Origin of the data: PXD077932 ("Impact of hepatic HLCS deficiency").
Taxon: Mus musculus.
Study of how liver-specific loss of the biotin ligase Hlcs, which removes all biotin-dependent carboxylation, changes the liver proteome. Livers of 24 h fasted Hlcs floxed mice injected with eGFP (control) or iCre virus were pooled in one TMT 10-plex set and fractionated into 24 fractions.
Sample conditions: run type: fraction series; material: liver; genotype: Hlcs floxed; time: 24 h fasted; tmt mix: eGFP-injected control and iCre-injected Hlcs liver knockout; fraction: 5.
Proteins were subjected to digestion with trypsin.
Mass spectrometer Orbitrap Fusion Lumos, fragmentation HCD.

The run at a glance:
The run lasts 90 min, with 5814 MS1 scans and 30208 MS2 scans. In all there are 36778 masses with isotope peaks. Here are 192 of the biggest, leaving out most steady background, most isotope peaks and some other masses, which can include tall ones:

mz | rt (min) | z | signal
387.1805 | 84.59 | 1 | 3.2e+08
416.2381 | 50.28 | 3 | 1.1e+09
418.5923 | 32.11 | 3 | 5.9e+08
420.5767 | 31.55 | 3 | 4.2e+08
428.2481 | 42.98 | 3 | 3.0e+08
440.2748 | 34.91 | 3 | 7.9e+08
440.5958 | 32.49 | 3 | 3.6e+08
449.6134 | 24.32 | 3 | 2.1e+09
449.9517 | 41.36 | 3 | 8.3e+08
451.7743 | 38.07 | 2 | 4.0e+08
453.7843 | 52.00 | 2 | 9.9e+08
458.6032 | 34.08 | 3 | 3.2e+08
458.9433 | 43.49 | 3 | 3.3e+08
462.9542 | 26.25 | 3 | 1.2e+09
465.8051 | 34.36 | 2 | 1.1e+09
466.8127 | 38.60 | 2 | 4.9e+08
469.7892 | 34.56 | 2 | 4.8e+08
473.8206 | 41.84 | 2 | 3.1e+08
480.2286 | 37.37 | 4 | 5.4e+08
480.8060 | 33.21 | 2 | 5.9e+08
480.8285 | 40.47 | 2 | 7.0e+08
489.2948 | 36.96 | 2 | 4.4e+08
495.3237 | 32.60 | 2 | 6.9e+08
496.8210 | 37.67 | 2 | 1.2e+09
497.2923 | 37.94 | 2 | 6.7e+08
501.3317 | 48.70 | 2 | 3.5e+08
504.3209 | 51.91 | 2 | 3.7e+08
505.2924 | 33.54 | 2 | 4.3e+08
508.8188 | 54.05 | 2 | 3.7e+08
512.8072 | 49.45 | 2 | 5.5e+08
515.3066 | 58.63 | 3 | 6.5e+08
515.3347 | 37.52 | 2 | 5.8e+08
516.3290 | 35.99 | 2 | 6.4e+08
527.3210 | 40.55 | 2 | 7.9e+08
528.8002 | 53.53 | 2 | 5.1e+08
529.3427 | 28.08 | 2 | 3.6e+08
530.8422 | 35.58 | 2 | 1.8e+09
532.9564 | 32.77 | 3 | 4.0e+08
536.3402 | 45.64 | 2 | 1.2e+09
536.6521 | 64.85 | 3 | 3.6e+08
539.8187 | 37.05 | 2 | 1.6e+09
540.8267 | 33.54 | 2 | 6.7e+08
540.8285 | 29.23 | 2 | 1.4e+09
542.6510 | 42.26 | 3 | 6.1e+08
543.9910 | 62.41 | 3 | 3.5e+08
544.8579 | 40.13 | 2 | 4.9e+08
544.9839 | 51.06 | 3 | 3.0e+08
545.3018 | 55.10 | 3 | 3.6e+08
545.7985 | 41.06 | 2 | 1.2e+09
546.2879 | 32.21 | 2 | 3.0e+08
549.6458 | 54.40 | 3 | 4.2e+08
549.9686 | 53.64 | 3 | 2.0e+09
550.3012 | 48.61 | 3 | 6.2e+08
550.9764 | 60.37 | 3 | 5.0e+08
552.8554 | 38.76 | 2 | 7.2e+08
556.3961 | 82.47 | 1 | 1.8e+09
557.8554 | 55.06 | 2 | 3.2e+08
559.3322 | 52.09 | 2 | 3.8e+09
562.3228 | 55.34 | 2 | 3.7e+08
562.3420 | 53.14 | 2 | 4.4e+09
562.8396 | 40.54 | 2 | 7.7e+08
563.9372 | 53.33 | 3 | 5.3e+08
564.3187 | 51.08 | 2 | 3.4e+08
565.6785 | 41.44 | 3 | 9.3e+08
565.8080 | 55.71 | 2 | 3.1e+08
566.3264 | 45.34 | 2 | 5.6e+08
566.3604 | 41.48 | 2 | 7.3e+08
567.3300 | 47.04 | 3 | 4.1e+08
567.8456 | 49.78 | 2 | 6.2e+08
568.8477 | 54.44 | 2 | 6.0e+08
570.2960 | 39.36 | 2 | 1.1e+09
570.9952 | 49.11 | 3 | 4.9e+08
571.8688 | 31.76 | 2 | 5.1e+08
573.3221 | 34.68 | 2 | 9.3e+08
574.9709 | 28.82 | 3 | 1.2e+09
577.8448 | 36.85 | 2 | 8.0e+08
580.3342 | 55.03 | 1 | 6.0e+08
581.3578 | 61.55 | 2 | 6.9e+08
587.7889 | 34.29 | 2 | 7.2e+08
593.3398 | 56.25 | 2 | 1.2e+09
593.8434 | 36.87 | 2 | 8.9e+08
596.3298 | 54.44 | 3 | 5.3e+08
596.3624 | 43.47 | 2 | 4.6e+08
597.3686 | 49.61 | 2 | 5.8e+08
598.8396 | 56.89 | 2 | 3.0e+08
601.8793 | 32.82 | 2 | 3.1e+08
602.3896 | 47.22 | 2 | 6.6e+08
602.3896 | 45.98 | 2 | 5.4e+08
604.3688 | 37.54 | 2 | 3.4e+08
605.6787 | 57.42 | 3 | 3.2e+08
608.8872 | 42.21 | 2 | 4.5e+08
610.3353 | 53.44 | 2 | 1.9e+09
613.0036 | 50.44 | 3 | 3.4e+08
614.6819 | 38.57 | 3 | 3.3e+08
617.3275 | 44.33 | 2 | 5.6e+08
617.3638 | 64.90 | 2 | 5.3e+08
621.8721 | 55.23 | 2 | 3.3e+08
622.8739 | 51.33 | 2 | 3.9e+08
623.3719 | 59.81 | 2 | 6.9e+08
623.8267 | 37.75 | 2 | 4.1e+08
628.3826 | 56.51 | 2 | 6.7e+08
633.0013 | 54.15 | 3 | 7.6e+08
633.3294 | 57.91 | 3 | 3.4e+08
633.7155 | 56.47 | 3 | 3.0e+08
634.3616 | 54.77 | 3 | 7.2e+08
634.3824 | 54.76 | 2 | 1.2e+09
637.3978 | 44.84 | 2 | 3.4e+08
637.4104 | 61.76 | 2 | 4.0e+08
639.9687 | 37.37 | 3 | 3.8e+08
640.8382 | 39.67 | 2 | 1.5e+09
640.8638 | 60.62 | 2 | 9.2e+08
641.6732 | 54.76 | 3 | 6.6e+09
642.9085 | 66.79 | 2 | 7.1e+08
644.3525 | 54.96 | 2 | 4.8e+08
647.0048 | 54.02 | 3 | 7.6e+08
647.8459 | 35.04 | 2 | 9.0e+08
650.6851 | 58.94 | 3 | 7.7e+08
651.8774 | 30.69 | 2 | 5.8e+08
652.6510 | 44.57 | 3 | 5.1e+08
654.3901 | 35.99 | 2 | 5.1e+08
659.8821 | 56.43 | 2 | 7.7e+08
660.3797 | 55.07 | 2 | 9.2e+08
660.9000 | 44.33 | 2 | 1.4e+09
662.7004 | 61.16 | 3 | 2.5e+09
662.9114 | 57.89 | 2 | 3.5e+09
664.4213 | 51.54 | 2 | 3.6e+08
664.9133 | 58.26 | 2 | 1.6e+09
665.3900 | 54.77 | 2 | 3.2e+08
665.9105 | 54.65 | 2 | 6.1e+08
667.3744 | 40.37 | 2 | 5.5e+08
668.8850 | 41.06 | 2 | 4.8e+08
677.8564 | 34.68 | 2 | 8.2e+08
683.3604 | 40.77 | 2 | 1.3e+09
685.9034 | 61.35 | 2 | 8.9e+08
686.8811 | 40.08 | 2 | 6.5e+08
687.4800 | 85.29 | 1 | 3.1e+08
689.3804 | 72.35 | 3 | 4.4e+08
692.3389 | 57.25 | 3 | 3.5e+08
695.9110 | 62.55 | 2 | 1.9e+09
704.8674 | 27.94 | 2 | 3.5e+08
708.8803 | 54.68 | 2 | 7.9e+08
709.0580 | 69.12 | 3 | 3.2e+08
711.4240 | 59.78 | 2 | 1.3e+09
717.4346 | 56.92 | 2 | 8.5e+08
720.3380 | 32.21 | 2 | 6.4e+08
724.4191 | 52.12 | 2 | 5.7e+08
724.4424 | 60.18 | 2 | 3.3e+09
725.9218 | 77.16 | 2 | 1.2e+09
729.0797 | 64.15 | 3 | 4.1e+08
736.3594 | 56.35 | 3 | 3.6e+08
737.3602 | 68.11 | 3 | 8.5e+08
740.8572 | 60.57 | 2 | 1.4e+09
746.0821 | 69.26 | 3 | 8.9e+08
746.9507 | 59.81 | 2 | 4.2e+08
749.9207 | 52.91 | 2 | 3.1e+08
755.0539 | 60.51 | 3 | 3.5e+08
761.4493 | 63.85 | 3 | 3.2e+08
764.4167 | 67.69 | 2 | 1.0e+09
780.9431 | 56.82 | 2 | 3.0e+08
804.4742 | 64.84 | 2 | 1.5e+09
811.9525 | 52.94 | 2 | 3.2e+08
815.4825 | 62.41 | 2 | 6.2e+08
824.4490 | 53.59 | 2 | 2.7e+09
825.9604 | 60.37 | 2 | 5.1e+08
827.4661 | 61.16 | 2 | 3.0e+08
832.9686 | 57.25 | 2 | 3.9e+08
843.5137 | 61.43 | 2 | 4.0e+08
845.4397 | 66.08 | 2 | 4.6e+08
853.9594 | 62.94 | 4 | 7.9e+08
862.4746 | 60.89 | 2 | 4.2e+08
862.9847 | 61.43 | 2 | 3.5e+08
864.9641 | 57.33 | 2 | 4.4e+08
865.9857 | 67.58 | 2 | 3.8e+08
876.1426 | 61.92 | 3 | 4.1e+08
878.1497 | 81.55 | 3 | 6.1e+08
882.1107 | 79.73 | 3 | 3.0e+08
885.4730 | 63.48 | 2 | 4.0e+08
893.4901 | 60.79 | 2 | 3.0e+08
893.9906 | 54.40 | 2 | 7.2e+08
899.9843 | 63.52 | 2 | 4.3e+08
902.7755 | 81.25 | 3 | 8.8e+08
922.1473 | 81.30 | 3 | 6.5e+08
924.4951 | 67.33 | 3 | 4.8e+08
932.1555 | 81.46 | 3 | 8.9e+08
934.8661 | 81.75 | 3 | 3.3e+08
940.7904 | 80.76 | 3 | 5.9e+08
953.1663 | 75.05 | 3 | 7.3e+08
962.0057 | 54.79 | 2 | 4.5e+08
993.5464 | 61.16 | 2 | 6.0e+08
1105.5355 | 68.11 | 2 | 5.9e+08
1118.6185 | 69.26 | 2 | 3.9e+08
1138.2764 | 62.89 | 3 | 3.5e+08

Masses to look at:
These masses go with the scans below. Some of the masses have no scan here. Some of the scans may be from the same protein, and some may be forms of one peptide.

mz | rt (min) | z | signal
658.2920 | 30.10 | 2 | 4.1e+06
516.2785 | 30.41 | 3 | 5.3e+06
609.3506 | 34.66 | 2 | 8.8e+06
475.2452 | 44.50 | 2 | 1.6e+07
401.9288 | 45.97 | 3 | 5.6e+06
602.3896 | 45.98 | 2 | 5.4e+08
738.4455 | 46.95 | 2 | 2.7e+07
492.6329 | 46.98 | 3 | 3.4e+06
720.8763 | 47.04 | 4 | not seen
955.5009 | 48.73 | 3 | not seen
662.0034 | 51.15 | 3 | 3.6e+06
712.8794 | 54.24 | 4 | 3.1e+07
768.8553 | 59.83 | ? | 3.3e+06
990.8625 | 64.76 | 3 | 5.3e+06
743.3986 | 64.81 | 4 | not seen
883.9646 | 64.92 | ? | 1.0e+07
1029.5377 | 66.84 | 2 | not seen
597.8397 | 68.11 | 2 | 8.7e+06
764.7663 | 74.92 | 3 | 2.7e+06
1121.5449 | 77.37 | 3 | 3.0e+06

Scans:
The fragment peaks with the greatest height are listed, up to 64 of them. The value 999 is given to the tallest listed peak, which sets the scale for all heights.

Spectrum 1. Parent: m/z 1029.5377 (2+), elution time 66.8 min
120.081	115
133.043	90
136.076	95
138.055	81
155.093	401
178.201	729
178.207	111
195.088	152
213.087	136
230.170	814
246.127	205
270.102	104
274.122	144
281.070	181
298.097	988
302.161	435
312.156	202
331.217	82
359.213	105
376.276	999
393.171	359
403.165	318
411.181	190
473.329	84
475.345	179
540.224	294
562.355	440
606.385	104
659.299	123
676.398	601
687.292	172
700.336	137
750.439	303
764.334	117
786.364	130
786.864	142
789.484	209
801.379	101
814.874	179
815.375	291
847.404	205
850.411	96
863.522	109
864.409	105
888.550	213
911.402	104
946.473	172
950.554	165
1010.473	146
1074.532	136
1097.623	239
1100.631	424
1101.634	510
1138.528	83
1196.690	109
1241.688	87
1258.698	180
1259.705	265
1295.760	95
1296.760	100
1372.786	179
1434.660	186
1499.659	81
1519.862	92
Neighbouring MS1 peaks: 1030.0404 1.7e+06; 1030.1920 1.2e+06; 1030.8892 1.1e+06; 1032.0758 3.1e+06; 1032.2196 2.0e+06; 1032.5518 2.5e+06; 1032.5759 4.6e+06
Proposed sequence: HC(+57.02)LEFLGTPDVINWK(+229.16)
Posterior probability: 99%
Source protein: Glycine N-acyltransferase-like protein (Gm4952, Q5FW57)
Assignments:
120.081	115	immonium F
133.043	90	immonium C(cam)
136.076	95	unknown
138.055	81	unknown
155.093	401	unknown
178.201	729	unknown
178.207	111	unknown
195.088	152	unknown
213.087	136	unknown
230.170	814	whole tag
246.127	205	unknown
270.102	104	a2
274.122	144	unknown
281.070	181	unknown
298.097	988	b2
302.161	435	unknown
312.156	202	int PDV
331.217	82	unknown
359.213	105	unknown
376.276	999	y1
393.171	359	b3-H2O
403.165	318	int C(+57.02)LE
411.181	190	b3
473.329	84	unknown
475.345	179	unknown
540.224	294	b4
562.355	440	y2
606.385	104	unknown
659.299	123	a5
676.398	601	y3
687.292	172	b5
700.336	137	unknown
750.439	303	unknown
764.334	117	unknown
786.364	130	unknown
786.864	142	unknown
789.484	209	y4
801.379	101	unknown
814.874	179	unknown
815.375	291	unknown
847.404	205	unknown
850.411	96	unknown
863.522	109	unknown
864.409	105	unknown
888.550	213	y5
911.402	104	unknown
946.473	172	unknown
950.554	165	unknown
1010.473	146	unknown
1074.532	136	unknown
1097.623	239	unknown
1100.631	424	y7
1101.634	510	y7 M+1
1138.528	83	unknown
1196.690	109	unknown
1241.688	87	unknown
1258.698	180	y9
1259.705	265	y9 M+1
1295.760	95	unknown
1296.760	100	unknown
1372.786	179	unknown
1434.660	186	unknown
1499.659	81	unknown
1519.862	92	unknown

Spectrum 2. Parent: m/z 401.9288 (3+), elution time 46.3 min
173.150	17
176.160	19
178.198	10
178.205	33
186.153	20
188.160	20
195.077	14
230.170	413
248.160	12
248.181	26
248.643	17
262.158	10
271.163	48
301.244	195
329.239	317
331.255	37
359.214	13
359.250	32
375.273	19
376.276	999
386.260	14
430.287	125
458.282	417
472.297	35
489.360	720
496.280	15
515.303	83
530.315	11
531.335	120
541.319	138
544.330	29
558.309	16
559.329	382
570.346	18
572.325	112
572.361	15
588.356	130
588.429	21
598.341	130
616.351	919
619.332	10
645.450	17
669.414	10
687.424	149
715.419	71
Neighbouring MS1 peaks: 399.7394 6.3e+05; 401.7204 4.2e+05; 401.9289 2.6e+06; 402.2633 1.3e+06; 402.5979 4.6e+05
Proposed sequence: (+229.16)-VETGVLK(+229.16)
Posterior probability: 90%
Source protein: Elongation factor 1-alpha 1 (Eef1a1, P10126)
Assignments:
173.150	17	unknown
176.160	19	unknown
178.198	10	unknown
178.205	33	unknown
186.153	20	unknown
188.160	20	unknown
195.077	14	unknown
230.170	413	whole tag
248.160	12	unknown
248.181	26	unknown
248.643	17	unknown
262.158	10	unknown
271.163	48	unknown
301.244	195	a1
329.239	317	b1
331.255	37	unknown
359.214	13	unknown
359.250	32	y1-NH3
375.273	19	unknown
376.276	999	y1
386.260	14	unknown
430.287	125	a2
458.282	417	b2
472.297	35	unknown
489.360	720	y2
496.280	15	unknown
515.303	83	unknown
530.315	11	unknown
531.335	120	a3
541.319	138	b3-H2O
544.330	29	unknown
558.309	16	unknown
559.329	382	b3
570.346	18	unknown
572.325	112	unknown
572.361	15	unknown
588.356	130	a4
588.429	21	y3
598.341	130	b4-H2O
616.351	919	b4
619.332	10	unknown
645.450	17	y4
669.414	10	unknown
687.424	149	a5
715.419	71	b5

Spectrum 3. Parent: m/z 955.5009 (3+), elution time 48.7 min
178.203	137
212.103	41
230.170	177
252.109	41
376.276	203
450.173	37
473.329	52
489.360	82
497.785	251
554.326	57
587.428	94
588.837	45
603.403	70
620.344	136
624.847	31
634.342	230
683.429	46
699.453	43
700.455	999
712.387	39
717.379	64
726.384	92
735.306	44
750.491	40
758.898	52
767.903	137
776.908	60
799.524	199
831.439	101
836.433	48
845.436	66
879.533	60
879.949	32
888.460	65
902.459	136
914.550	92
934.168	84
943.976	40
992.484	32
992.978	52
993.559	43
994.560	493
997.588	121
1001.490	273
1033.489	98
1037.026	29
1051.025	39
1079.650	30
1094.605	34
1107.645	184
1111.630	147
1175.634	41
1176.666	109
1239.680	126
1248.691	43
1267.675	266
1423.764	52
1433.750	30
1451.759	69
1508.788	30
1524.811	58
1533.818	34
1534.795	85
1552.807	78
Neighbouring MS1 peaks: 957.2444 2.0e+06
Proposed sequence: (+229.16)-K(+229.16)YEDIC(+57.02)PSTHNM(+15.99)DVPNIK(+229.16)
Posterior probability: 99%
Source protein: Eukaryotic translation initiation factor 5A-1 (Eif5a, P63242) (or a close relative)
Assignments:
178.203	137	unknown
212.103	41	int PN
230.170	177	whole tag
252.109	41	int HN
376.276	203	y1
450.173	37	unknown
473.329	52	unknown
489.360	82	y2
497.785	251	b4^2
554.326	57	b5^2
587.428	94	b1
588.837	45	unknown
603.403	70	y3
620.344	136	unknown
624.847	31	unknown
634.342	230	b6^2
683.429	46	y4-NH3
699.453	43	unknown
700.455	999	y4
712.387	39	unknown
717.379	64	b8-H2O^2
726.384	92	b8^2
735.306	44	unknown
750.491	40	b2
758.898	52	unknown
767.903	137	b9-H2O^2
776.908	60	b9^2
799.524	199	y5
831.439	101	unknown
836.433	48	b10-H2O^2
845.436	66	b10^2
879.533	60	b3
879.949	32	unknown
888.460	65	unknown
902.459	136	b11^2
914.550	92	y6
934.168	84	prec-CH4SO^3
943.976	40	unknown
992.484	32	unknown
992.978	52	unknown
993.559	43	unknown
994.560	493	b4
997.588	121	y7-CH4SO
1001.490	273	unknown
1033.489	98	b13^2
1037.026	29	unknown
1051.025	39	unknown
1079.650	30	a5
1094.605	34	unknown
1107.645	184	b5
1111.630	147	y8-CH4SO
1175.634	41	y8
1176.666	109	unknown
1239.680	126	a6
1248.691	43	y9-CH4SO
1267.675	266	b6
1423.764	52	a8
1433.750	30	b8-H2O
1451.759	69	b8
1508.788	30	unknown
1524.811	58	a9
1533.818	34	y12-CH4SO
1534.795	85	b9-H2O
1552.807	78	b9

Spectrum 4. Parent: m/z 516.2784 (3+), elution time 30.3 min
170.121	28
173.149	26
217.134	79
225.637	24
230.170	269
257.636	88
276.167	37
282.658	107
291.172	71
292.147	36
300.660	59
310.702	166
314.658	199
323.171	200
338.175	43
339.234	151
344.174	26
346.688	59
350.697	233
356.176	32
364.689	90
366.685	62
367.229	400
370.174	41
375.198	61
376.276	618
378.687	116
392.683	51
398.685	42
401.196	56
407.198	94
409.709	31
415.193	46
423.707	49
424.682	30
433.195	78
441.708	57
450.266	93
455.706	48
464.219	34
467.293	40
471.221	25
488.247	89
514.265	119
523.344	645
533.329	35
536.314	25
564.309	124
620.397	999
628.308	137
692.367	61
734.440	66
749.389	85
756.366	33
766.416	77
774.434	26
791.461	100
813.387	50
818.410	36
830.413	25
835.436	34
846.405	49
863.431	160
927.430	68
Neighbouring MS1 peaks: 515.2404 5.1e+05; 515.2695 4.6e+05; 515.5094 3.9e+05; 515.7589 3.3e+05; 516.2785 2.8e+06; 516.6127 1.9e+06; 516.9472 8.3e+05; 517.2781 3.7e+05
Proposed sequence: (+229.16)-HM(+15.99)NQGNPFK(+229.16)
Posterior probability: 99%
Source protein: Glycine N-acyltransferase-like protein (Gm4952, Q5FW57)
Assignments:
170.121	28	unknown
173.149	26	unknown
217.134	79	unknown
225.637	24	unknown
230.170	269	whole tag
257.636	88	b2^2
276.167	37	unknown
282.658	107	unknown
291.172	71	unknown
292.147	36	unknown
300.660	59	unknown
310.702	166	y3^2
314.658	199	b3^2
323.171	200	unknown
338.175	43	unknown
339.234	151	a1
344.174	26	unknown
346.688	59	unknown
350.697	233	unknown
356.176	32	unknown
364.689	90	unknown
366.685	62	unknown
367.229	400	b1
370.174	41	b4-NH3^2
375.198	61	unknown
376.276	618	y1
378.687	116	b4^2
392.683	51	unknown
398.685	42	b5-NH3^2
401.196	56	unknown
407.198	94	b5^2
409.709	31	unknown
415.193	46	unknown
423.707	49	unknown
424.682	30	unknown
433.195	78	unknown
441.708	57	unknown
450.266	93	b2-CH4SO
455.706	48	b6-NH3^2
464.219	34	b6^2
467.293	40	unknown
471.221	25	unknown
488.247	89	unknown
514.265	119	b2
523.344	645	y2
533.329	35	unknown
536.314	25	unknown
564.309	124	b3-CH4SO
620.397	999	y3
628.308	137	b3
692.367	61	b4-CH4SO
734.440	66	y4
749.389	85	b5-CH4SO
756.366	33	b4
766.416	77	unknown
774.434	26	y5-NH3
791.461	100	y5
813.387	50	b5
818.410	36	unknown
830.413	25	unknown
835.436	34	unknown
846.405	49	unknown
863.431	160	b6-CH4SO
927.430	68	b6

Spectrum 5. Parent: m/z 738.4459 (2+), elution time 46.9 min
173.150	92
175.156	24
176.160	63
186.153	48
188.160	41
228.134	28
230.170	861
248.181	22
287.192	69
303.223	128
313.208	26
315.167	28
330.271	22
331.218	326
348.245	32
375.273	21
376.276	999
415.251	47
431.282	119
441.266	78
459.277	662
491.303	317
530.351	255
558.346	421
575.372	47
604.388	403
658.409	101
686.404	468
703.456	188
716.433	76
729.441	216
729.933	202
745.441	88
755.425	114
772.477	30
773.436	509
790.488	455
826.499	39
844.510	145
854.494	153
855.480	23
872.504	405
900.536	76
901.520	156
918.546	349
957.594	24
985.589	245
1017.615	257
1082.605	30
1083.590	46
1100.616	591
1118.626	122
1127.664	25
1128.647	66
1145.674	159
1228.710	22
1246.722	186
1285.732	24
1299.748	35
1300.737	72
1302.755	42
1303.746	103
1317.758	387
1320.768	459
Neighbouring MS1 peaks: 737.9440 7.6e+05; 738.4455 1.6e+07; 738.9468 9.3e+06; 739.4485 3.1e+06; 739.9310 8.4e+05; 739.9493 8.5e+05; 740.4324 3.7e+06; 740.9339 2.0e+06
Proposed sequence: (+229.16)-TQVQSVIDK(+229.16)
Posterior probability: 99%
Source protein: Apolipoprotein A-I (Apoa1, Q00623)
Assignments:
173.150	92	unknown
175.156	24	unknown
176.160	63	unknown
186.153	48	unknown
188.160	41	unknown
228.134	28	int QV
230.170	861	whole tag
248.181	22	unknown
287.192	69	unknown
303.223	128	a1
313.208	26	unknown
315.167	28	int VQS
330.271	22	unknown
331.218	326	b1
348.245	32	unknown
375.273	21	unknown
376.276	999	y1
415.251	47	unknown
431.282	119	a2
441.266	78	b2-H2O
459.277	662	b2
491.303	317	y2
530.351	255	a3
558.346	421	b3
575.372	47	unknown
604.388	403	y3
658.409	101	a4
686.404	468	b4
703.456	188	y4
716.433	76	unknown
729.441	216	prec-H2O^2
729.933	202	prec-NH3^2
745.441	88	a5
755.425	114	b5-H2O
772.477	30	y5-H2O
773.436	509	b5
790.488	455	y5
826.499	39	unknown
844.510	145	a6
854.494	153	b6-H2O
855.480	23	b6-NH3
872.504	405	b6
900.536	76	y6-H2O
901.520	156	y6-NH3
918.546	349	y6
957.594	24	a7
985.589	245	b7
1017.615	257	y7
1082.605	30	b8-H2O
1083.590	46	b8-NH3
1100.616	591	b8
1118.626	122	unknown
1127.664	25	y8-H2O
1128.647	66	y8-NH3
1145.674	159	y8
1228.710	22	unknown
1246.722	186	unknown
1285.732	24	unknown
1299.748	35	unknown
1300.737	72	unknown
1302.755	42	unknown
1303.746	103	unknown
1317.758	387	unknown
1320.768	459	unknown

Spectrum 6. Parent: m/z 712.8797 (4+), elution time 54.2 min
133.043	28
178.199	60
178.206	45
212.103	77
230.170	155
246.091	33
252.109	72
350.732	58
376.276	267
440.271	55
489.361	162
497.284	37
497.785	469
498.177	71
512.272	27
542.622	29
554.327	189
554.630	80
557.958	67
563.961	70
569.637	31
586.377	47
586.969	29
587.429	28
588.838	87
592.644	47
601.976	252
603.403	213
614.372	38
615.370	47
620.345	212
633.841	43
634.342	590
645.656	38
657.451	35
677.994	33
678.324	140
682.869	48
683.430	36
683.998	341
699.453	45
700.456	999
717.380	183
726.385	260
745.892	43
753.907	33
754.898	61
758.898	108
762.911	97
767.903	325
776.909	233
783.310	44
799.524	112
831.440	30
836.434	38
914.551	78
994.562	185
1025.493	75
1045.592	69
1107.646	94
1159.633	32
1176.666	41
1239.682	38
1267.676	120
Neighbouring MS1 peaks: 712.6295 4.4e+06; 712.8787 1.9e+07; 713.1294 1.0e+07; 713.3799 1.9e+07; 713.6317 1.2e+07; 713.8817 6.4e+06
Compared with scan 3, the neutral mass is about 15.99 Da lighter. The peaks in common include that scan's b8^2, b9^2, y1, y2, y3, y4, y5 and y6. Moved by the same mass, divided by the ion's charge: that scan's b13^2 to 1025.493, y8 to 1159.633.
Proposed sequence: (+229.16)-K(+229.16)YEDIC(+57.02)PSTHNMDVPNIK(+229.16)
Posterior probability: 99%
Source protein: Eukaryotic translation initiation factor 5A-1 (Eif5a, P63242) (or a close relative)
Assignments:
133.043	28	immonium C(cam)
178.199	60	unknown
178.206	45	unknown
212.103	77	int PN
230.170	155	whole tag
246.091	33	int NM
252.109	72	int HN
350.732	58	y4^2
376.276	267	y1
440.271	55	b3^2
489.361	162	y2
497.284	37	unknown
497.785	469	b4^2
498.177	71	int HNMD
512.272	27	unknown
542.622	29	unknown
554.327	189	b5^2
554.630	80	unknown
557.958	67	unknown
563.961	70	b10^3
569.637	31	unknown
586.377	47	y3-NH3
586.969	29	unknown
587.429	28	b1
588.838	87	unknown
592.644	47	unknown
601.976	252	b11^3
603.403	213	y3
614.372	38	unknown
615.370	47	unknown
620.345	212	unknown
633.841	43	unknown
634.342	590	b6^2
645.656	38	b12^3
657.451	35	unknown
677.994	33	unknown
678.324	140	unknown
682.869	48	b7^2
683.430	36	y4-NH3
683.998	341	b13^3
699.453	45	unknown
700.456	999	y4
717.380	183	b8-H2O^2
726.385	260	b8^2
745.892	43	unknown
753.907	33	unknown
754.898	61	unknown
758.898	108	unknown
762.911	97	unknown
767.903	325	b9-H2O^2
776.909	233	b9^2
783.310	44	unknown
799.524	112	y5
831.440	30	unknown
836.434	38	b10-H2O^2
914.551	78	y6
994.562	185	b4
1025.493	75	b13^2
1045.592	69	y7
1107.646	94	b5
1159.633	32	y8
1176.666	41	unknown
1239.682	38	a6
1267.676	120	b6

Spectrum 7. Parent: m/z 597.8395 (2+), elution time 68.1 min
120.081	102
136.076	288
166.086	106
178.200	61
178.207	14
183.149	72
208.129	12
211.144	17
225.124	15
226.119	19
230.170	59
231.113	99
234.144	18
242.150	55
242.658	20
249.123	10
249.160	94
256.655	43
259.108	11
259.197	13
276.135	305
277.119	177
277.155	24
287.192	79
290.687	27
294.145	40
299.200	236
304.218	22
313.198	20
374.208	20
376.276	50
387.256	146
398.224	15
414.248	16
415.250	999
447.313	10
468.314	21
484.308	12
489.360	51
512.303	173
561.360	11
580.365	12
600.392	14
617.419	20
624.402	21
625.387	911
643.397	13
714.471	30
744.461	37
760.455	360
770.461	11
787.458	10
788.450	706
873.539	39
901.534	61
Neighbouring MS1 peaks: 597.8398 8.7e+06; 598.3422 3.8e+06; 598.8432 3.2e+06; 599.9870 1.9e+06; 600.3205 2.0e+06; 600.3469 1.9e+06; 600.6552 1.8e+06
Proposed sequence: (+229.16)-GQPIYIQF
Posterior probability: 99%
Source protein: Polypyrimidine tract-binding protein 1 (Ptbp1, P17225)
Assignments:
120.081	102	immonium F
136.076	288	immonium Y
166.086	106	y1
178.200	61	unknown
178.207	14	unknown
183.149	72	int PI-CO
208.129	12	unknown
211.144	17	int PI
225.124	15	unknown
226.119	19	int QP
230.170	59	whole tag
231.113	99	unknown
234.144	18	unknown
242.150	55	int IQ
242.658	20	unknown
249.123	10	unknown
249.160	94	int IY-CO
256.655	43	unknown
259.108	11	unknown
259.197	13	a1
276.135	305	y2-H2O
277.119	177	y2-NH3
277.155	24	int IY
287.192	79	b1
290.687	27	unknown
294.145	40	y2
299.200	236	unknown
304.218	22	unknown
313.198	20	unknown
374.208	20	int PIY
376.276	50	unknown
387.256	146	a2
398.224	15	b2-NH3
414.248	16	unknown
415.250	999	b2
447.313	10	unknown
468.314	21	unknown
484.308	12	a3
489.360	51	unknown
512.303	173	b3
561.360	11	unknown
580.365	12	unknown
600.392	14	unknown
617.419	20	unknown
624.402	21	unknown
625.387	911	b4
643.397	13	unknown
714.471	30	unknown
744.461	37	unknown
760.455	360	a5
770.461	11	unknown
787.458	10	unknown
788.450	706	b5
873.539	39	a6
901.534	61	b6

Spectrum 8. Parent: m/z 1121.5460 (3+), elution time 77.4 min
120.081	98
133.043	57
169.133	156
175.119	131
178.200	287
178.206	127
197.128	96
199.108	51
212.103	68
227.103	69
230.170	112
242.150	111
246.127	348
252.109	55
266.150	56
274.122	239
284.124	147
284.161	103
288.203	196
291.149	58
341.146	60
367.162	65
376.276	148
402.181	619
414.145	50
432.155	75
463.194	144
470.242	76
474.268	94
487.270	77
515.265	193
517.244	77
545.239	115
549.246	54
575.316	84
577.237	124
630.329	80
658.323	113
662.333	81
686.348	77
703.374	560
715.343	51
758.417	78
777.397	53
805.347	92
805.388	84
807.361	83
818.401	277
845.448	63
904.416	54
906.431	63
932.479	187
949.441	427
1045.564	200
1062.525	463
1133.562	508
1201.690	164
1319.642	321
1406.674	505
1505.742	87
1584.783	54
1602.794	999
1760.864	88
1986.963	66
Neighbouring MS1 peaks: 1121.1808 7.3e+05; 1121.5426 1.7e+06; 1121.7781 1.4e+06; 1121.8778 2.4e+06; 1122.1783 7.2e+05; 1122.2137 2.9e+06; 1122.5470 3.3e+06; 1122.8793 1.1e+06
Proposed sequence: C(+57.02)IQIFPSSC(+57.02)LLGPEGTPVSWALMDQTGEIR
Posterior probability: 99%
Source protein: Glycine N-acyltransferase-like protein (Gm4952, Q5FW57)
Assignments:
120.081	98	immonium F
133.043	57	a1
169.133	156	int PV-CO
175.119	131	y1
178.200	287	unknown
178.206	127	unknown
197.128	96	int PV
199.108	51	int TP
212.103	68	unknown
227.103	69	int PE
230.170	112	unknown
242.150	111	int IQ
246.127	348	a2
252.109	55	unknown
266.150	56	int PVS-H2O
274.122	239	b2
284.124	147	int GPE
284.161	103	int PVS
288.203	196	y2
291.149	58	unknown
341.146	60	int GPEG
367.162	65	unknown
376.276	148	unknown
402.181	619	b3
414.145	50	unknown
432.155	75	int PSSC(+57.02)
463.194	144	unknown
470.242	76	int PVSW
474.268	94	y4
487.270	77	a4
515.265	193	b4
517.244	77	unknown
545.239	115	int PSSC(+57.02)L
549.246	54	unknown
575.316	84	y5
577.237	124	unknown
630.329	80	unknown
658.323	113	int PSSC(+57.02)LL
662.333	81	b5
686.348	77	y6-NH3
703.374	560	y6
715.343	51	unknown
758.417	78	unknown
777.397	53	unknown
805.347	92	unknown
805.388	84	unknown
807.361	83	unknown
818.401	277	y7
845.448	63	unknown
904.416	54	unknown
906.431	63	unknown
932.479	187	unknown
949.441	427	y8
1045.564	200	unknown
1062.525	463	y9
1133.562	508	y10
1201.690	164	unknown
1319.642	321	b11
1406.674	505	y12
1505.742	87	y13
1584.783	54	unknown
1602.794	999	unknown
1760.864	88	unknown
1986.963	66	y18

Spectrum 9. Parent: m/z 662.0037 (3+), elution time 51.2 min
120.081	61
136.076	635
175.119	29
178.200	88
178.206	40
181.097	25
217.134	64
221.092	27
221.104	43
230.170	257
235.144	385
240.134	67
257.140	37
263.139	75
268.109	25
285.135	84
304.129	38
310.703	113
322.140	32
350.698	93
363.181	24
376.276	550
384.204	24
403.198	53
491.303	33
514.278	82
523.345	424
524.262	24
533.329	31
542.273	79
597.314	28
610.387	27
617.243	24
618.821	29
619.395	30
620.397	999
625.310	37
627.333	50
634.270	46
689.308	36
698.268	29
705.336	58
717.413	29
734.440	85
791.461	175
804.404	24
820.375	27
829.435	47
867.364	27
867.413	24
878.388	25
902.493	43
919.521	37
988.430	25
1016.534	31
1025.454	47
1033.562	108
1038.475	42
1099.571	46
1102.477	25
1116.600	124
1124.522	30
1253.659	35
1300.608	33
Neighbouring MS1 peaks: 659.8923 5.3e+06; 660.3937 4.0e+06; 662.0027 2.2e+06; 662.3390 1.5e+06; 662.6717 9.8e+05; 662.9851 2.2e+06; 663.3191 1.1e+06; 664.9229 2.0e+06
Relative to scan 4, this peptide measures about 437.18 Da heavier. Shared peaks include that scan's y1, y2, y3, y3^2, y4 and y5. Shifted by that mass: scan 4's b1 to 804.404 (b7 here).
Proposed sequence: VYGTVFHM(+15.99)NQGNPFK(+229.16)
Posterior probability: 99%
Source protein: Glycine N-acyltransferase-like protein (Gm4952, Q5FW57)
Assignments:
120.081	61	immonium F
136.076	635	immonium Y
175.119	29	unknown
178.200	88	unknown
178.206	40	unknown
181.097	25	unknown
217.134	64	unknown
221.092	27	int YG
221.104	43	unknown
230.170	257	whole tag
235.144	385	a2
240.134	67	unknown
257.140	37	int FH-CO
263.139	75	b2
268.109	25	unknown
285.135	84	int FH
304.129	38	int YGT-H2O
310.703	113	y3^2
322.140	32	int YGT
350.698	93	unknown
363.181	24	unknown
376.276	550	y1
384.204	24	int VFH
403.198	53	b4-H2O
491.303	33	unknown
514.278	82	unknown
523.345	424	y2
524.262	24	unknown
533.329	31	unknown
542.273	79	unknown
597.314	28	unknown
610.387	27	unknown
617.243	24	unknown
618.821	29	unknown
619.395	30	unknown
620.397	999	y3
625.310	37	unknown
627.333	50	unknown
634.270	46	unknown
689.308	36	unknown
698.268	29	unknown
705.336	58	unknown
717.413	29	y4-NH3
734.440	85	y4
791.461	175	y5
804.404	24	b7
820.375	27	unknown
829.435	47	unknown
867.364	27	unknown
867.413	24	unknown
878.388	25	unknown
902.493	43	y6-NH3
919.521	37	y6
988.430	25	unknown
1016.534	31	y7-NH3
1025.454	47	unknown
1033.562	108	y7
1038.475	42	unknown
1099.571	46	unknown
1102.477	25	unknown
1116.600	124	y8-CH4SO
1124.522	30	unknown
1253.659	35	y9-CH4SO
1300.608	33	b12-CH4SO

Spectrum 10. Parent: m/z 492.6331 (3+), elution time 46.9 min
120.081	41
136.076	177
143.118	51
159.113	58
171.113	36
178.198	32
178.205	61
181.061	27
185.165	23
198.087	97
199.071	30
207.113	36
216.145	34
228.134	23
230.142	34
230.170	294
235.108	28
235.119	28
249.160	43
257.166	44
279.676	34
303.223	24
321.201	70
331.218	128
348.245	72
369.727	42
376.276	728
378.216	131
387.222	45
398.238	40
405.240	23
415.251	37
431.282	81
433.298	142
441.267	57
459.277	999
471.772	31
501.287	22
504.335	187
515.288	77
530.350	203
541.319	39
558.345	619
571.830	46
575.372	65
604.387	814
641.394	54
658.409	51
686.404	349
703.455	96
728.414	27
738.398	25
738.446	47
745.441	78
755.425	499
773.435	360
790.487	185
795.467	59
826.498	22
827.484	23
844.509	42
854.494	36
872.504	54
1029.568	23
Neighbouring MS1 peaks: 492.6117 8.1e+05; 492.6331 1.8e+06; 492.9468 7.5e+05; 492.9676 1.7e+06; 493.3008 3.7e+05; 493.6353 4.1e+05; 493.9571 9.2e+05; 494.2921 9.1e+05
The same neutral mass as scan 5, in a different charge state and at about the same time. Shared peaks include scan 5's b3, b4, b5, b6, y1, y3, y4 and y5.
Proposed sequence: (+229.16)-TQVQSVIDK(+229.16)
Posterior probability: 99%
Source protein: Apolipoprotein A-I (Apoa1, Q00623)
Assignments:
120.081	41	unknown
136.076	177	unknown
143.118	51	unknown
159.113	58	unknown
171.113	36	unknown
178.198	32	unknown
178.205	61	unknown
181.061	27	unknown
185.165	23	unknown
198.087	97	unknown
199.071	30	unknown
207.113	36	unknown
216.145	34	unknown
228.134	23	int QV
230.142	34	unknown
230.170	294	whole tag
235.108	28	unknown
235.119	28	unknown
249.160	43	unknown
257.166	44	unknown
279.676	34	unknown
303.223	24	a1
321.201	70	unknown
331.218	128	b1
348.245	72	unknown
369.727	42	unknown
376.276	728	y1
378.216	131	unknown
387.222	45	unknown
398.238	40	unknown
405.240	23	unknown
415.251	37	unknown
431.282	81	a2
433.298	142	unknown
441.267	57	b2-H2O
459.277	999	b2
471.772	31	unknown
501.287	22	unknown
504.335	187	unknown
515.288	77	unknown
530.350	203	a3
541.319	39	b3-NH3
558.345	619	b3
571.830	46	unknown
575.372	65	unknown
604.387	814	y3
641.394	54	unknown
658.409	51	a4
686.404	349	b4
703.455	96	y4
728.414	27	unknown
738.398	25	unknown
738.446	47	prec^2
745.441	78	a5
755.425	499	b5-H2O
773.435	360	b5
790.487	185	y5
795.467	59	unknown
826.498	22	unknown
827.484	23	unknown
844.509	42	a6
854.494	36	b6-H2O
872.504	54	b6
1029.568	23	unknown

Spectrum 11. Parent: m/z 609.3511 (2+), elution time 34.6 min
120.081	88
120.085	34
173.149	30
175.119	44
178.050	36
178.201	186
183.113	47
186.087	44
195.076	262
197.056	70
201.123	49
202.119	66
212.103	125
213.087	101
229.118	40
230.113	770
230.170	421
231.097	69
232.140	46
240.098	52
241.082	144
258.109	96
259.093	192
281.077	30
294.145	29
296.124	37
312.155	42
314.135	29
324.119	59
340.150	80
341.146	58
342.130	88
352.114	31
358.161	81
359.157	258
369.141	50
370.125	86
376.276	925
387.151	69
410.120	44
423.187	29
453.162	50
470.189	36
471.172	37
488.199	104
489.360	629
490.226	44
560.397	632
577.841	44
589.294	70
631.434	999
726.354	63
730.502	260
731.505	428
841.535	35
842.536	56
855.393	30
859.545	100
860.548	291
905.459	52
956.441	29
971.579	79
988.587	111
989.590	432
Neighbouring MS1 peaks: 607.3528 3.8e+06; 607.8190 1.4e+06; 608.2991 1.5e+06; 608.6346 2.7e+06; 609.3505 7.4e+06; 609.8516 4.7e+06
Proposed sequence: TQEEVAALK(+229.16)
Posterior probability: 99%
Source protein: ELKS/Rab6-interacting/CAST family member 1 (Erc1, Q99MI1)
Assignments:
120.081	88	unknown
120.085	34	unknown
173.149	30	unknown
175.119	44	unknown
178.050	36	unknown
178.201	186	unknown
183.113	47	unknown
186.087	44	unknown
195.076	262	unknown
197.056	70	unknown
201.123	49	int EV-CO
202.119	66	a2
212.103	125	b2-H2O
213.087	101	b2-NH3
229.118	40	int EV
230.113	770	b2
230.170	421	whole tag
231.097	69	int EE-CO
232.140	46	unknown
240.098	52	int QE-H2O
241.082	144	int EE-H2O
258.109	96	int QE
259.093	192	int EE
281.077	30	unknown
294.145	29	unknown
296.124	37	unknown
312.155	42	unknown
314.135	29	unknown
324.119	59	unknown
340.150	80	int EEV-H2O
341.146	58	b3-H2O
342.130	88	b3-NH3
352.114	31	unknown
358.161	81	int EEV
359.157	258	b3
369.141	50	int QEE-H2O
370.125	86	unknown
376.276	925	y1
387.151	69	int QEE
410.120	44	unknown
423.187	29	unknown
453.162	50	unknown
470.189	36	b4-H2O
471.172	37	b4-NH3
488.199	104	b4
489.360	629	y2
490.226	44	unknown
560.397	632	y3
577.841	44	unknown
589.294	70	unknown
631.434	999	y4
726.354	63	unknown
730.502	260	y5
731.505	428	unknown
841.535	35	y6-H2O
842.536	56	unknown
855.393	30	unknown
859.545	100	y6
860.548	291	unknown
905.459	52	unknown
956.441	29	unknown
971.579	79	unknown
988.587	111	y7
989.590	432	unknown

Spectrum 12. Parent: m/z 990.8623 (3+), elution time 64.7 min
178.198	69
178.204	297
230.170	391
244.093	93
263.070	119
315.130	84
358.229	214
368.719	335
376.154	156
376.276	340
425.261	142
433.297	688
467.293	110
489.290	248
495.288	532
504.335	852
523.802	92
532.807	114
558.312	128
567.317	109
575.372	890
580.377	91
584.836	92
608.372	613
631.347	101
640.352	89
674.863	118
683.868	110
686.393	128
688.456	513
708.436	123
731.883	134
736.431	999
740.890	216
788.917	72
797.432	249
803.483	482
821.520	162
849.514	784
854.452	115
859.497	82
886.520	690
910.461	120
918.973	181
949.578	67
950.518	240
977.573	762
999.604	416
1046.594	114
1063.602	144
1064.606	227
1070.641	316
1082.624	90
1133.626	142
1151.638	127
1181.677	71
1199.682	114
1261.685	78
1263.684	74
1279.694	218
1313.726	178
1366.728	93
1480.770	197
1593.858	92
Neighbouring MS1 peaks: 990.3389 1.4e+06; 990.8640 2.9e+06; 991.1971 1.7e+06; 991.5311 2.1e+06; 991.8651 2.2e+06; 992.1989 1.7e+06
Proposed sequence: (+229.16)-QHLQIQSSQSNLNEAIM(+15.99)DLAAGK(+229.16)
Posterior probability: 99%
Source protein: Glycine N-acyltransferase-like protein (Gm4952, Q5FW57)
Assignments:
178.198	69	unknown
178.204	297	unknown
230.170	391	whole tag
244.093	93	int NE
263.070	119	int M(+15.99)D
315.130	84	int NEA
358.229	214	b1
368.719	335	b4^2
376.154	156	int IM(+15.99)D
376.276	340	y1
425.261	142	b5^2
433.297	688	y2
467.293	110	a2
489.290	248	b6^2
495.288	532	b2
504.335	852	y3
523.802	92	b7-H2O^2
532.807	114	b7^2
558.312	128	unknown
567.317	109	b8-H2O^2
575.372	890	y4
580.377	91	a3
584.836	92	unknown
608.372	613	b3
631.347	101	b9-H2O^2
640.352	89	b9^2
674.863	118	b10-H2O^2
683.868	110	b10^2
686.393	128	unknown
688.456	513	y5
708.436	123	a4
731.883	134	b11-H2O^2
736.431	999	b4
740.890	216	b11^2
788.917	72	b12-NH3^2
797.432	249	b12^2
803.483	482	y6
821.520	162	a5
849.514	784	b5
854.452	115	b13^2
859.497	82	unknown
886.520	690	y7-CH4SO
910.461	120	unknown
918.973	181	b14^2
949.578	67	a6
950.518	240	y7
977.573	762	b6
999.604	416	y8-CH4SO
1046.594	114	b7-H2O
1063.602	144	y8
1064.606	227	b7
1070.641	316	y9-CH4SO
1082.624	90	unknown
1133.626	142	b8-H2O
1151.638	127	b8
1181.677	71	unknown
1199.682	114	y10-CH4SO
1261.685	78	b9-H2O
1263.684	74	y10
1279.694	218	b9
1313.726	178	y11-CH4SO
1366.728	93	b10
1480.770	197	b11
1593.858	92	b12

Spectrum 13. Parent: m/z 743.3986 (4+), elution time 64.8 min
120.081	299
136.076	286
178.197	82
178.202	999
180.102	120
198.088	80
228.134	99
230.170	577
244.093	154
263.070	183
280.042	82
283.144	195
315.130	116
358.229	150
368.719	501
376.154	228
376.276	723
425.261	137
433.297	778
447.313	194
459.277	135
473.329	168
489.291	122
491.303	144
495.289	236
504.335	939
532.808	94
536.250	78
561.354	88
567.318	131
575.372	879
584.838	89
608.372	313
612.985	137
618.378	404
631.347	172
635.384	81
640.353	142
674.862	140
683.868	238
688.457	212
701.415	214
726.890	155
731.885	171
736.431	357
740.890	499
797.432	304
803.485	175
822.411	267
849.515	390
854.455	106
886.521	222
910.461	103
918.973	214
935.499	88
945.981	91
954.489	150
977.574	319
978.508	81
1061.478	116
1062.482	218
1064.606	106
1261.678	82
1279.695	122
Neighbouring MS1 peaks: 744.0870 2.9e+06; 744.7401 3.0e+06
The same neutral mass as scan 12, in a different charge state and at about the same time. Recurring here: scan 12's b13^2, b14^2, y1, y2, y3, y4, y5 and y6.
Proposed sequence: (+229.16)-QHLQIQSSQSNLNEAIM(+15.99)DLAAGK(+229.16)
Posterior probability: 99%
Source protein: Glycine N-acyltransferase-like protein (Gm4952, Q5FW57)
Assignments:
120.081	299	unknown
136.076	286	unknown
178.197	82	unknown
178.202	999	unknown
180.102	120	unknown
198.088	80	unknown
228.134	99	int NL
230.170	577	whole tag
244.093	154	int NE
263.070	183	int M(+15.99)D
280.042	82	unknown
283.144	195	unknown
315.130	116	int NEA
358.229	150	b1
368.719	501	b4^2
376.154	228	int IM(+15.99)D
376.276	723	y1
425.261	137	b5^2
433.297	778	y2
447.313	194	unknown
459.277	135	unknown
473.329	168	unknown
489.291	122	b6^2
491.303	144	unknown
495.289	236	b2
504.335	939	y3
532.808	94	b7^2
536.250	78	unknown
561.354	88	unknown
567.318	131	b8-H2O^2
575.372	879	y4
584.838	89	unknown
608.372	313	b3
612.985	137	unknown
618.378	404	unknown
631.347	172	b9-H2O^2
635.384	81	unknown
640.353	142	b9^2
674.862	140	b10-H2O^2
683.868	238	b10^2
688.457	212	y5
701.415	214	unknown
726.890	155	unknown
731.885	171	b11-H2O^2
736.431	357	b4
740.890	499	b11^2
797.432	304	b12^2
803.485	175	y6
822.411	267	unknown
849.515	390	b5
854.455	106	b13^2
886.521	222	y7-CH4SO
910.461	103	unknown
918.973	214	b14^2
935.499	88	unknown
945.981	91	b15-NH3^2
954.489	150	b15^2
977.574	319	b6
978.508	81	unknown
1061.478	116	unknown
1062.482	218	unknown
1064.606	106	b7
1261.678	82	b9-H2O
1279.695	122	b9

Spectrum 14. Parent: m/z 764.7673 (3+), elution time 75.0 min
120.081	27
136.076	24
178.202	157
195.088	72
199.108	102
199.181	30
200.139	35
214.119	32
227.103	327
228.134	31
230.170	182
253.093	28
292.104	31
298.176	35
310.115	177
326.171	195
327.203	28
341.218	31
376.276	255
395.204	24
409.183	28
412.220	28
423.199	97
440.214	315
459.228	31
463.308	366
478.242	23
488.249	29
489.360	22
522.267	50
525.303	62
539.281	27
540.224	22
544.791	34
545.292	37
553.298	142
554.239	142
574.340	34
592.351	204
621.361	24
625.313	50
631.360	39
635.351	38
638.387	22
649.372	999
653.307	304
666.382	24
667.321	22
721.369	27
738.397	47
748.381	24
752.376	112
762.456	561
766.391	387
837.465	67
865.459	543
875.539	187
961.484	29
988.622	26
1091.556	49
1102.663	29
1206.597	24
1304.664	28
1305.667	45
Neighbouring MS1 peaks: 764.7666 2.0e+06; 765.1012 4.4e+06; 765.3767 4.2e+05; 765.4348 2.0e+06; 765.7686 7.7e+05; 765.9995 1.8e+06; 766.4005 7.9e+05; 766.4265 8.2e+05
Proposed sequence: GHDIMVLVPEVNLLLGESK(+229.16)
Posterior probability: 99%
Source protein: UDP-glucuronosyltransferase 1A6 (Ugt1a6, Q64435)
Assignments:
120.081	27	unknown
136.076	24	unknown
178.202	157	unknown
195.088	72	b2
199.108	102	int PE-CO
199.181	30	unknown
200.139	35	int NL-CO
214.119	32	int VN
227.103	327	int PE
228.134	31	int NL
230.170	182	whole tag
253.093	28	int HD
292.104	31	b3-H2O
298.176	35	unknown
310.115	177	b3
326.171	195	int VPE
327.203	28	int VNL
341.218	31	int NLL
376.276	255	y1
395.204	24	a4
409.183	28	unknown
412.220	28	unknown
423.199	97	b4
440.214	315	int PEVN
459.228	31	int DIMV
463.308	366	y2
478.242	23	unknown
488.249	29	unknown
489.360	22	unknown
522.267	50	unknown
525.303	62	unknown
539.281	27	unknown
540.224	22	unknown
544.791	34	unknown
545.292	37	unknown
553.298	142	int PEVNL
554.239	142	b5
574.340	34	y3-H2O
592.351	204	y3
621.361	24	unknown
625.313	50	a6
631.360	39	y4-H2O
635.351	38	unknown
638.387	22	unknown
649.372	999	y4
653.307	304	b6
666.382	24	int PEVNLL
667.321	22	unknown
721.369	27	unknown
738.397	47	a7
748.381	24	b7-H2O
752.376	112	unknown
762.456	561	y5
766.391	387	b7
837.465	67	a8
865.459	543	b8
875.539	187	y6
961.484	29	unknown
988.622	26	y7
1091.556	49	b10
1102.663	29	y8
1206.597	24	unknown
1304.664	28	b12
1305.667	45	unknown

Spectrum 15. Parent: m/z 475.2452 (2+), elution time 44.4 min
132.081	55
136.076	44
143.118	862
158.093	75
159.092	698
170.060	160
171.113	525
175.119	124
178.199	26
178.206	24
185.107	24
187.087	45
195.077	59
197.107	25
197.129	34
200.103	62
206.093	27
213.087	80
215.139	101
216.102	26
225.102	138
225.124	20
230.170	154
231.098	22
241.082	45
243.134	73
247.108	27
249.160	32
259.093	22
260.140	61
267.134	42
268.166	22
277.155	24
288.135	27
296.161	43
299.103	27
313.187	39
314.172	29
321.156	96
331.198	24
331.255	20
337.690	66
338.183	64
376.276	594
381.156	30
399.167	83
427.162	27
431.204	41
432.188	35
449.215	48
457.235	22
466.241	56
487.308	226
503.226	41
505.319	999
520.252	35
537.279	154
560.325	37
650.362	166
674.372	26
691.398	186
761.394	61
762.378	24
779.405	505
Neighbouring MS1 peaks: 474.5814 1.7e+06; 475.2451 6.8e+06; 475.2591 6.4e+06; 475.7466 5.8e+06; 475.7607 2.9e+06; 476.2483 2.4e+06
Proposed sequence: unassigned

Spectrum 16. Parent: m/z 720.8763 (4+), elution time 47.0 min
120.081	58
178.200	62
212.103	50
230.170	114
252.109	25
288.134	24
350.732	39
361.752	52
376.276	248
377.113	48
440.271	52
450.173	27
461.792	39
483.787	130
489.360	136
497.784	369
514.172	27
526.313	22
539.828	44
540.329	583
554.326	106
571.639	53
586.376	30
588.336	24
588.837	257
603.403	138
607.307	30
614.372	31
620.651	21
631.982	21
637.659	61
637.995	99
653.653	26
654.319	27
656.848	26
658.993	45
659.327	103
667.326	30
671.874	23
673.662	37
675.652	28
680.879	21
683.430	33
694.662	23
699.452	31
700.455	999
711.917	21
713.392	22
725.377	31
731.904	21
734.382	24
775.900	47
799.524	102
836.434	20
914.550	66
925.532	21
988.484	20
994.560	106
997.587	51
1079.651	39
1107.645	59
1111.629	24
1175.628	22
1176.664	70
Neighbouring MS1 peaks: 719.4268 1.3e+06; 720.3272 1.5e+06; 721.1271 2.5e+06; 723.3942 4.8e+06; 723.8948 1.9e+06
Relative to scan 3, the neutral mass is about 16.00 Da heavier. The peaks in common include that scan's b5^2, y1, y2, y3, y4, y5, y6 and y8. Moved by the same mass, divided by the ion's charge: scan 3's b8^2 to 734.382.
Proposed sequence: (+229.16)-K(+229.16)YEDIC(+57.02)P(+15.99)STHNM(+15.99)DVPNIK(+229.16)
Posterior probability: 70%
Next best: another sequence or form (30%)
Source protein: Eukaryotic translation initiation factor 5A-1 (Eif5a, P63242) (or a close relative), if the peptide is right
Assignments:
120.081	58	unknown
178.200	62	unknown
212.103	50	int PN
230.170	114	whole tag
252.109	25	int HN
288.134	24	unknown
350.732	39	y4^2
361.752	52	unknown
376.276	248	y1
377.113	48	int NM(+15.99)D
440.271	52	b3^2
450.173	27	unknown
461.792	39	unknown
483.787	130	unknown
489.360	136	y2
497.784	369	b4^2
514.172	27	int HNM(+15.99)D
526.313	22	unknown
539.828	44	unknown
540.329	583	unknown
554.326	106	b5^2
571.639	53	unknown
586.376	30	y3-NH3
588.336	24	unknown
588.837	257	unknown
603.403	138	y3
607.307	30	b11^3
614.372	31	unknown
620.651	21	unknown
631.982	21	unknown
637.659	61	unknown
637.995	99	unknown
653.653	26	unknown
654.319	27	unknown
656.848	26	y9^2
658.993	45	unknown
659.327	103	unknown
667.326	30	unknown
671.874	23	unknown
673.662	37	unknown
675.652	28	unknown
680.879	21	unknown
683.430	33	y4-NH3
694.662	23	b13^3
699.452	31	unknown
700.455	999	y4
711.917	21	unknown
713.392	22	unknown
725.377	31	b8-H2O^2
731.904	21	unknown
734.382	24	b8^2
775.900	47	b9-H2O^2
799.524	102	y5
836.434	20	unknown
914.550	66	y6
925.532	21	unknown
988.484	20	unknown
994.560	106	b4
997.587	51	y7-CH4SO
1079.651	39	a5
1107.645	59	b5
1111.629	24	y8-CH4SO
1175.628	22	y8
1176.664	70	unknown

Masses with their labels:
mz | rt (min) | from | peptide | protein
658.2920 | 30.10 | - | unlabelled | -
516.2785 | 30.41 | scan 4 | (+229.16)-HM(+15.99)NQGNPFK(+229.16) | Gm4952
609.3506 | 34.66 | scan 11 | TQEEVAALK(+229.16) | Erc1
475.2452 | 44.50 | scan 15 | unlabelled | -
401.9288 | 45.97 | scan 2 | (+229.16)-VETGVLK(+229.16) | Eef1a1
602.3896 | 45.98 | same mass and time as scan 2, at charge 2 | (+229.16)-VETGVLK(+229.16) | Eef1a1
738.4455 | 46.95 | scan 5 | (+229.16)-TQVQSVIDK(+229.16) | Apoa1
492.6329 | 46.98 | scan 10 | (+229.16)-TQVQSVIDK(+229.16) | Apoa1
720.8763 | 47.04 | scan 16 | (+229.16)-K(+229.16)YEDIC(+57.02)P(+15.99)STHNM(+15.99)DVPNIK(+229.16) (uncertain) | Eif5a (or a close relative), if the peptide is right
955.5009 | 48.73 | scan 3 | (+229.16)-K(+229.16)YEDIC(+57.02)PSTHNM(+15.99)DVPNIK(+229.16) | Eif5a (or a close relative)
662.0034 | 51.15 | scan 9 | VYGTVFHM(+15.99)NQGNPFK(+229.16) | Gm4952
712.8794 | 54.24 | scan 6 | (+229.16)-K(+229.16)YEDIC(+57.02)PSTHNMDVPNIK(+229.16) | Eif5a (or a close relative)
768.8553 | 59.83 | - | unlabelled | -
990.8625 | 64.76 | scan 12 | (+229.16)-QHLQIQSSQSNLNEAIM(+15.99)DLAAGK(+229.16) | Gm4952
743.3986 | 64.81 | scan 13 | (+229.16)-QHLQIQSSQSNLNEAIM(+15.99)DLAAGK(+229.16) | Gm4952
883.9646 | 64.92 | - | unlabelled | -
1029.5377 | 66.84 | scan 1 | HC(+57.02)LEFLGTPDVINWK(+229.16) | Gm4952
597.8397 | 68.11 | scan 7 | (+229.16)-GQPIYIQF | Ptbp1
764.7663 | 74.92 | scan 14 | GHDIMVLVPEVNLLLGESK(+229.16) | Ugt1a6
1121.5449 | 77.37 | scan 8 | C(+57.02)IQIFPSSC(+57.02)LLGPEGTPVSWALMDQTGEIR | Gm4952

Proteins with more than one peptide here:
- Scans 1, 4, 8, 9, 12 and 13: 5 peptides of Glycine N-acyltransferase-like protein (Gm4952, Q5FW57). These scans cover residues 27-41, 84-121 and 200-229 of its 296 residues.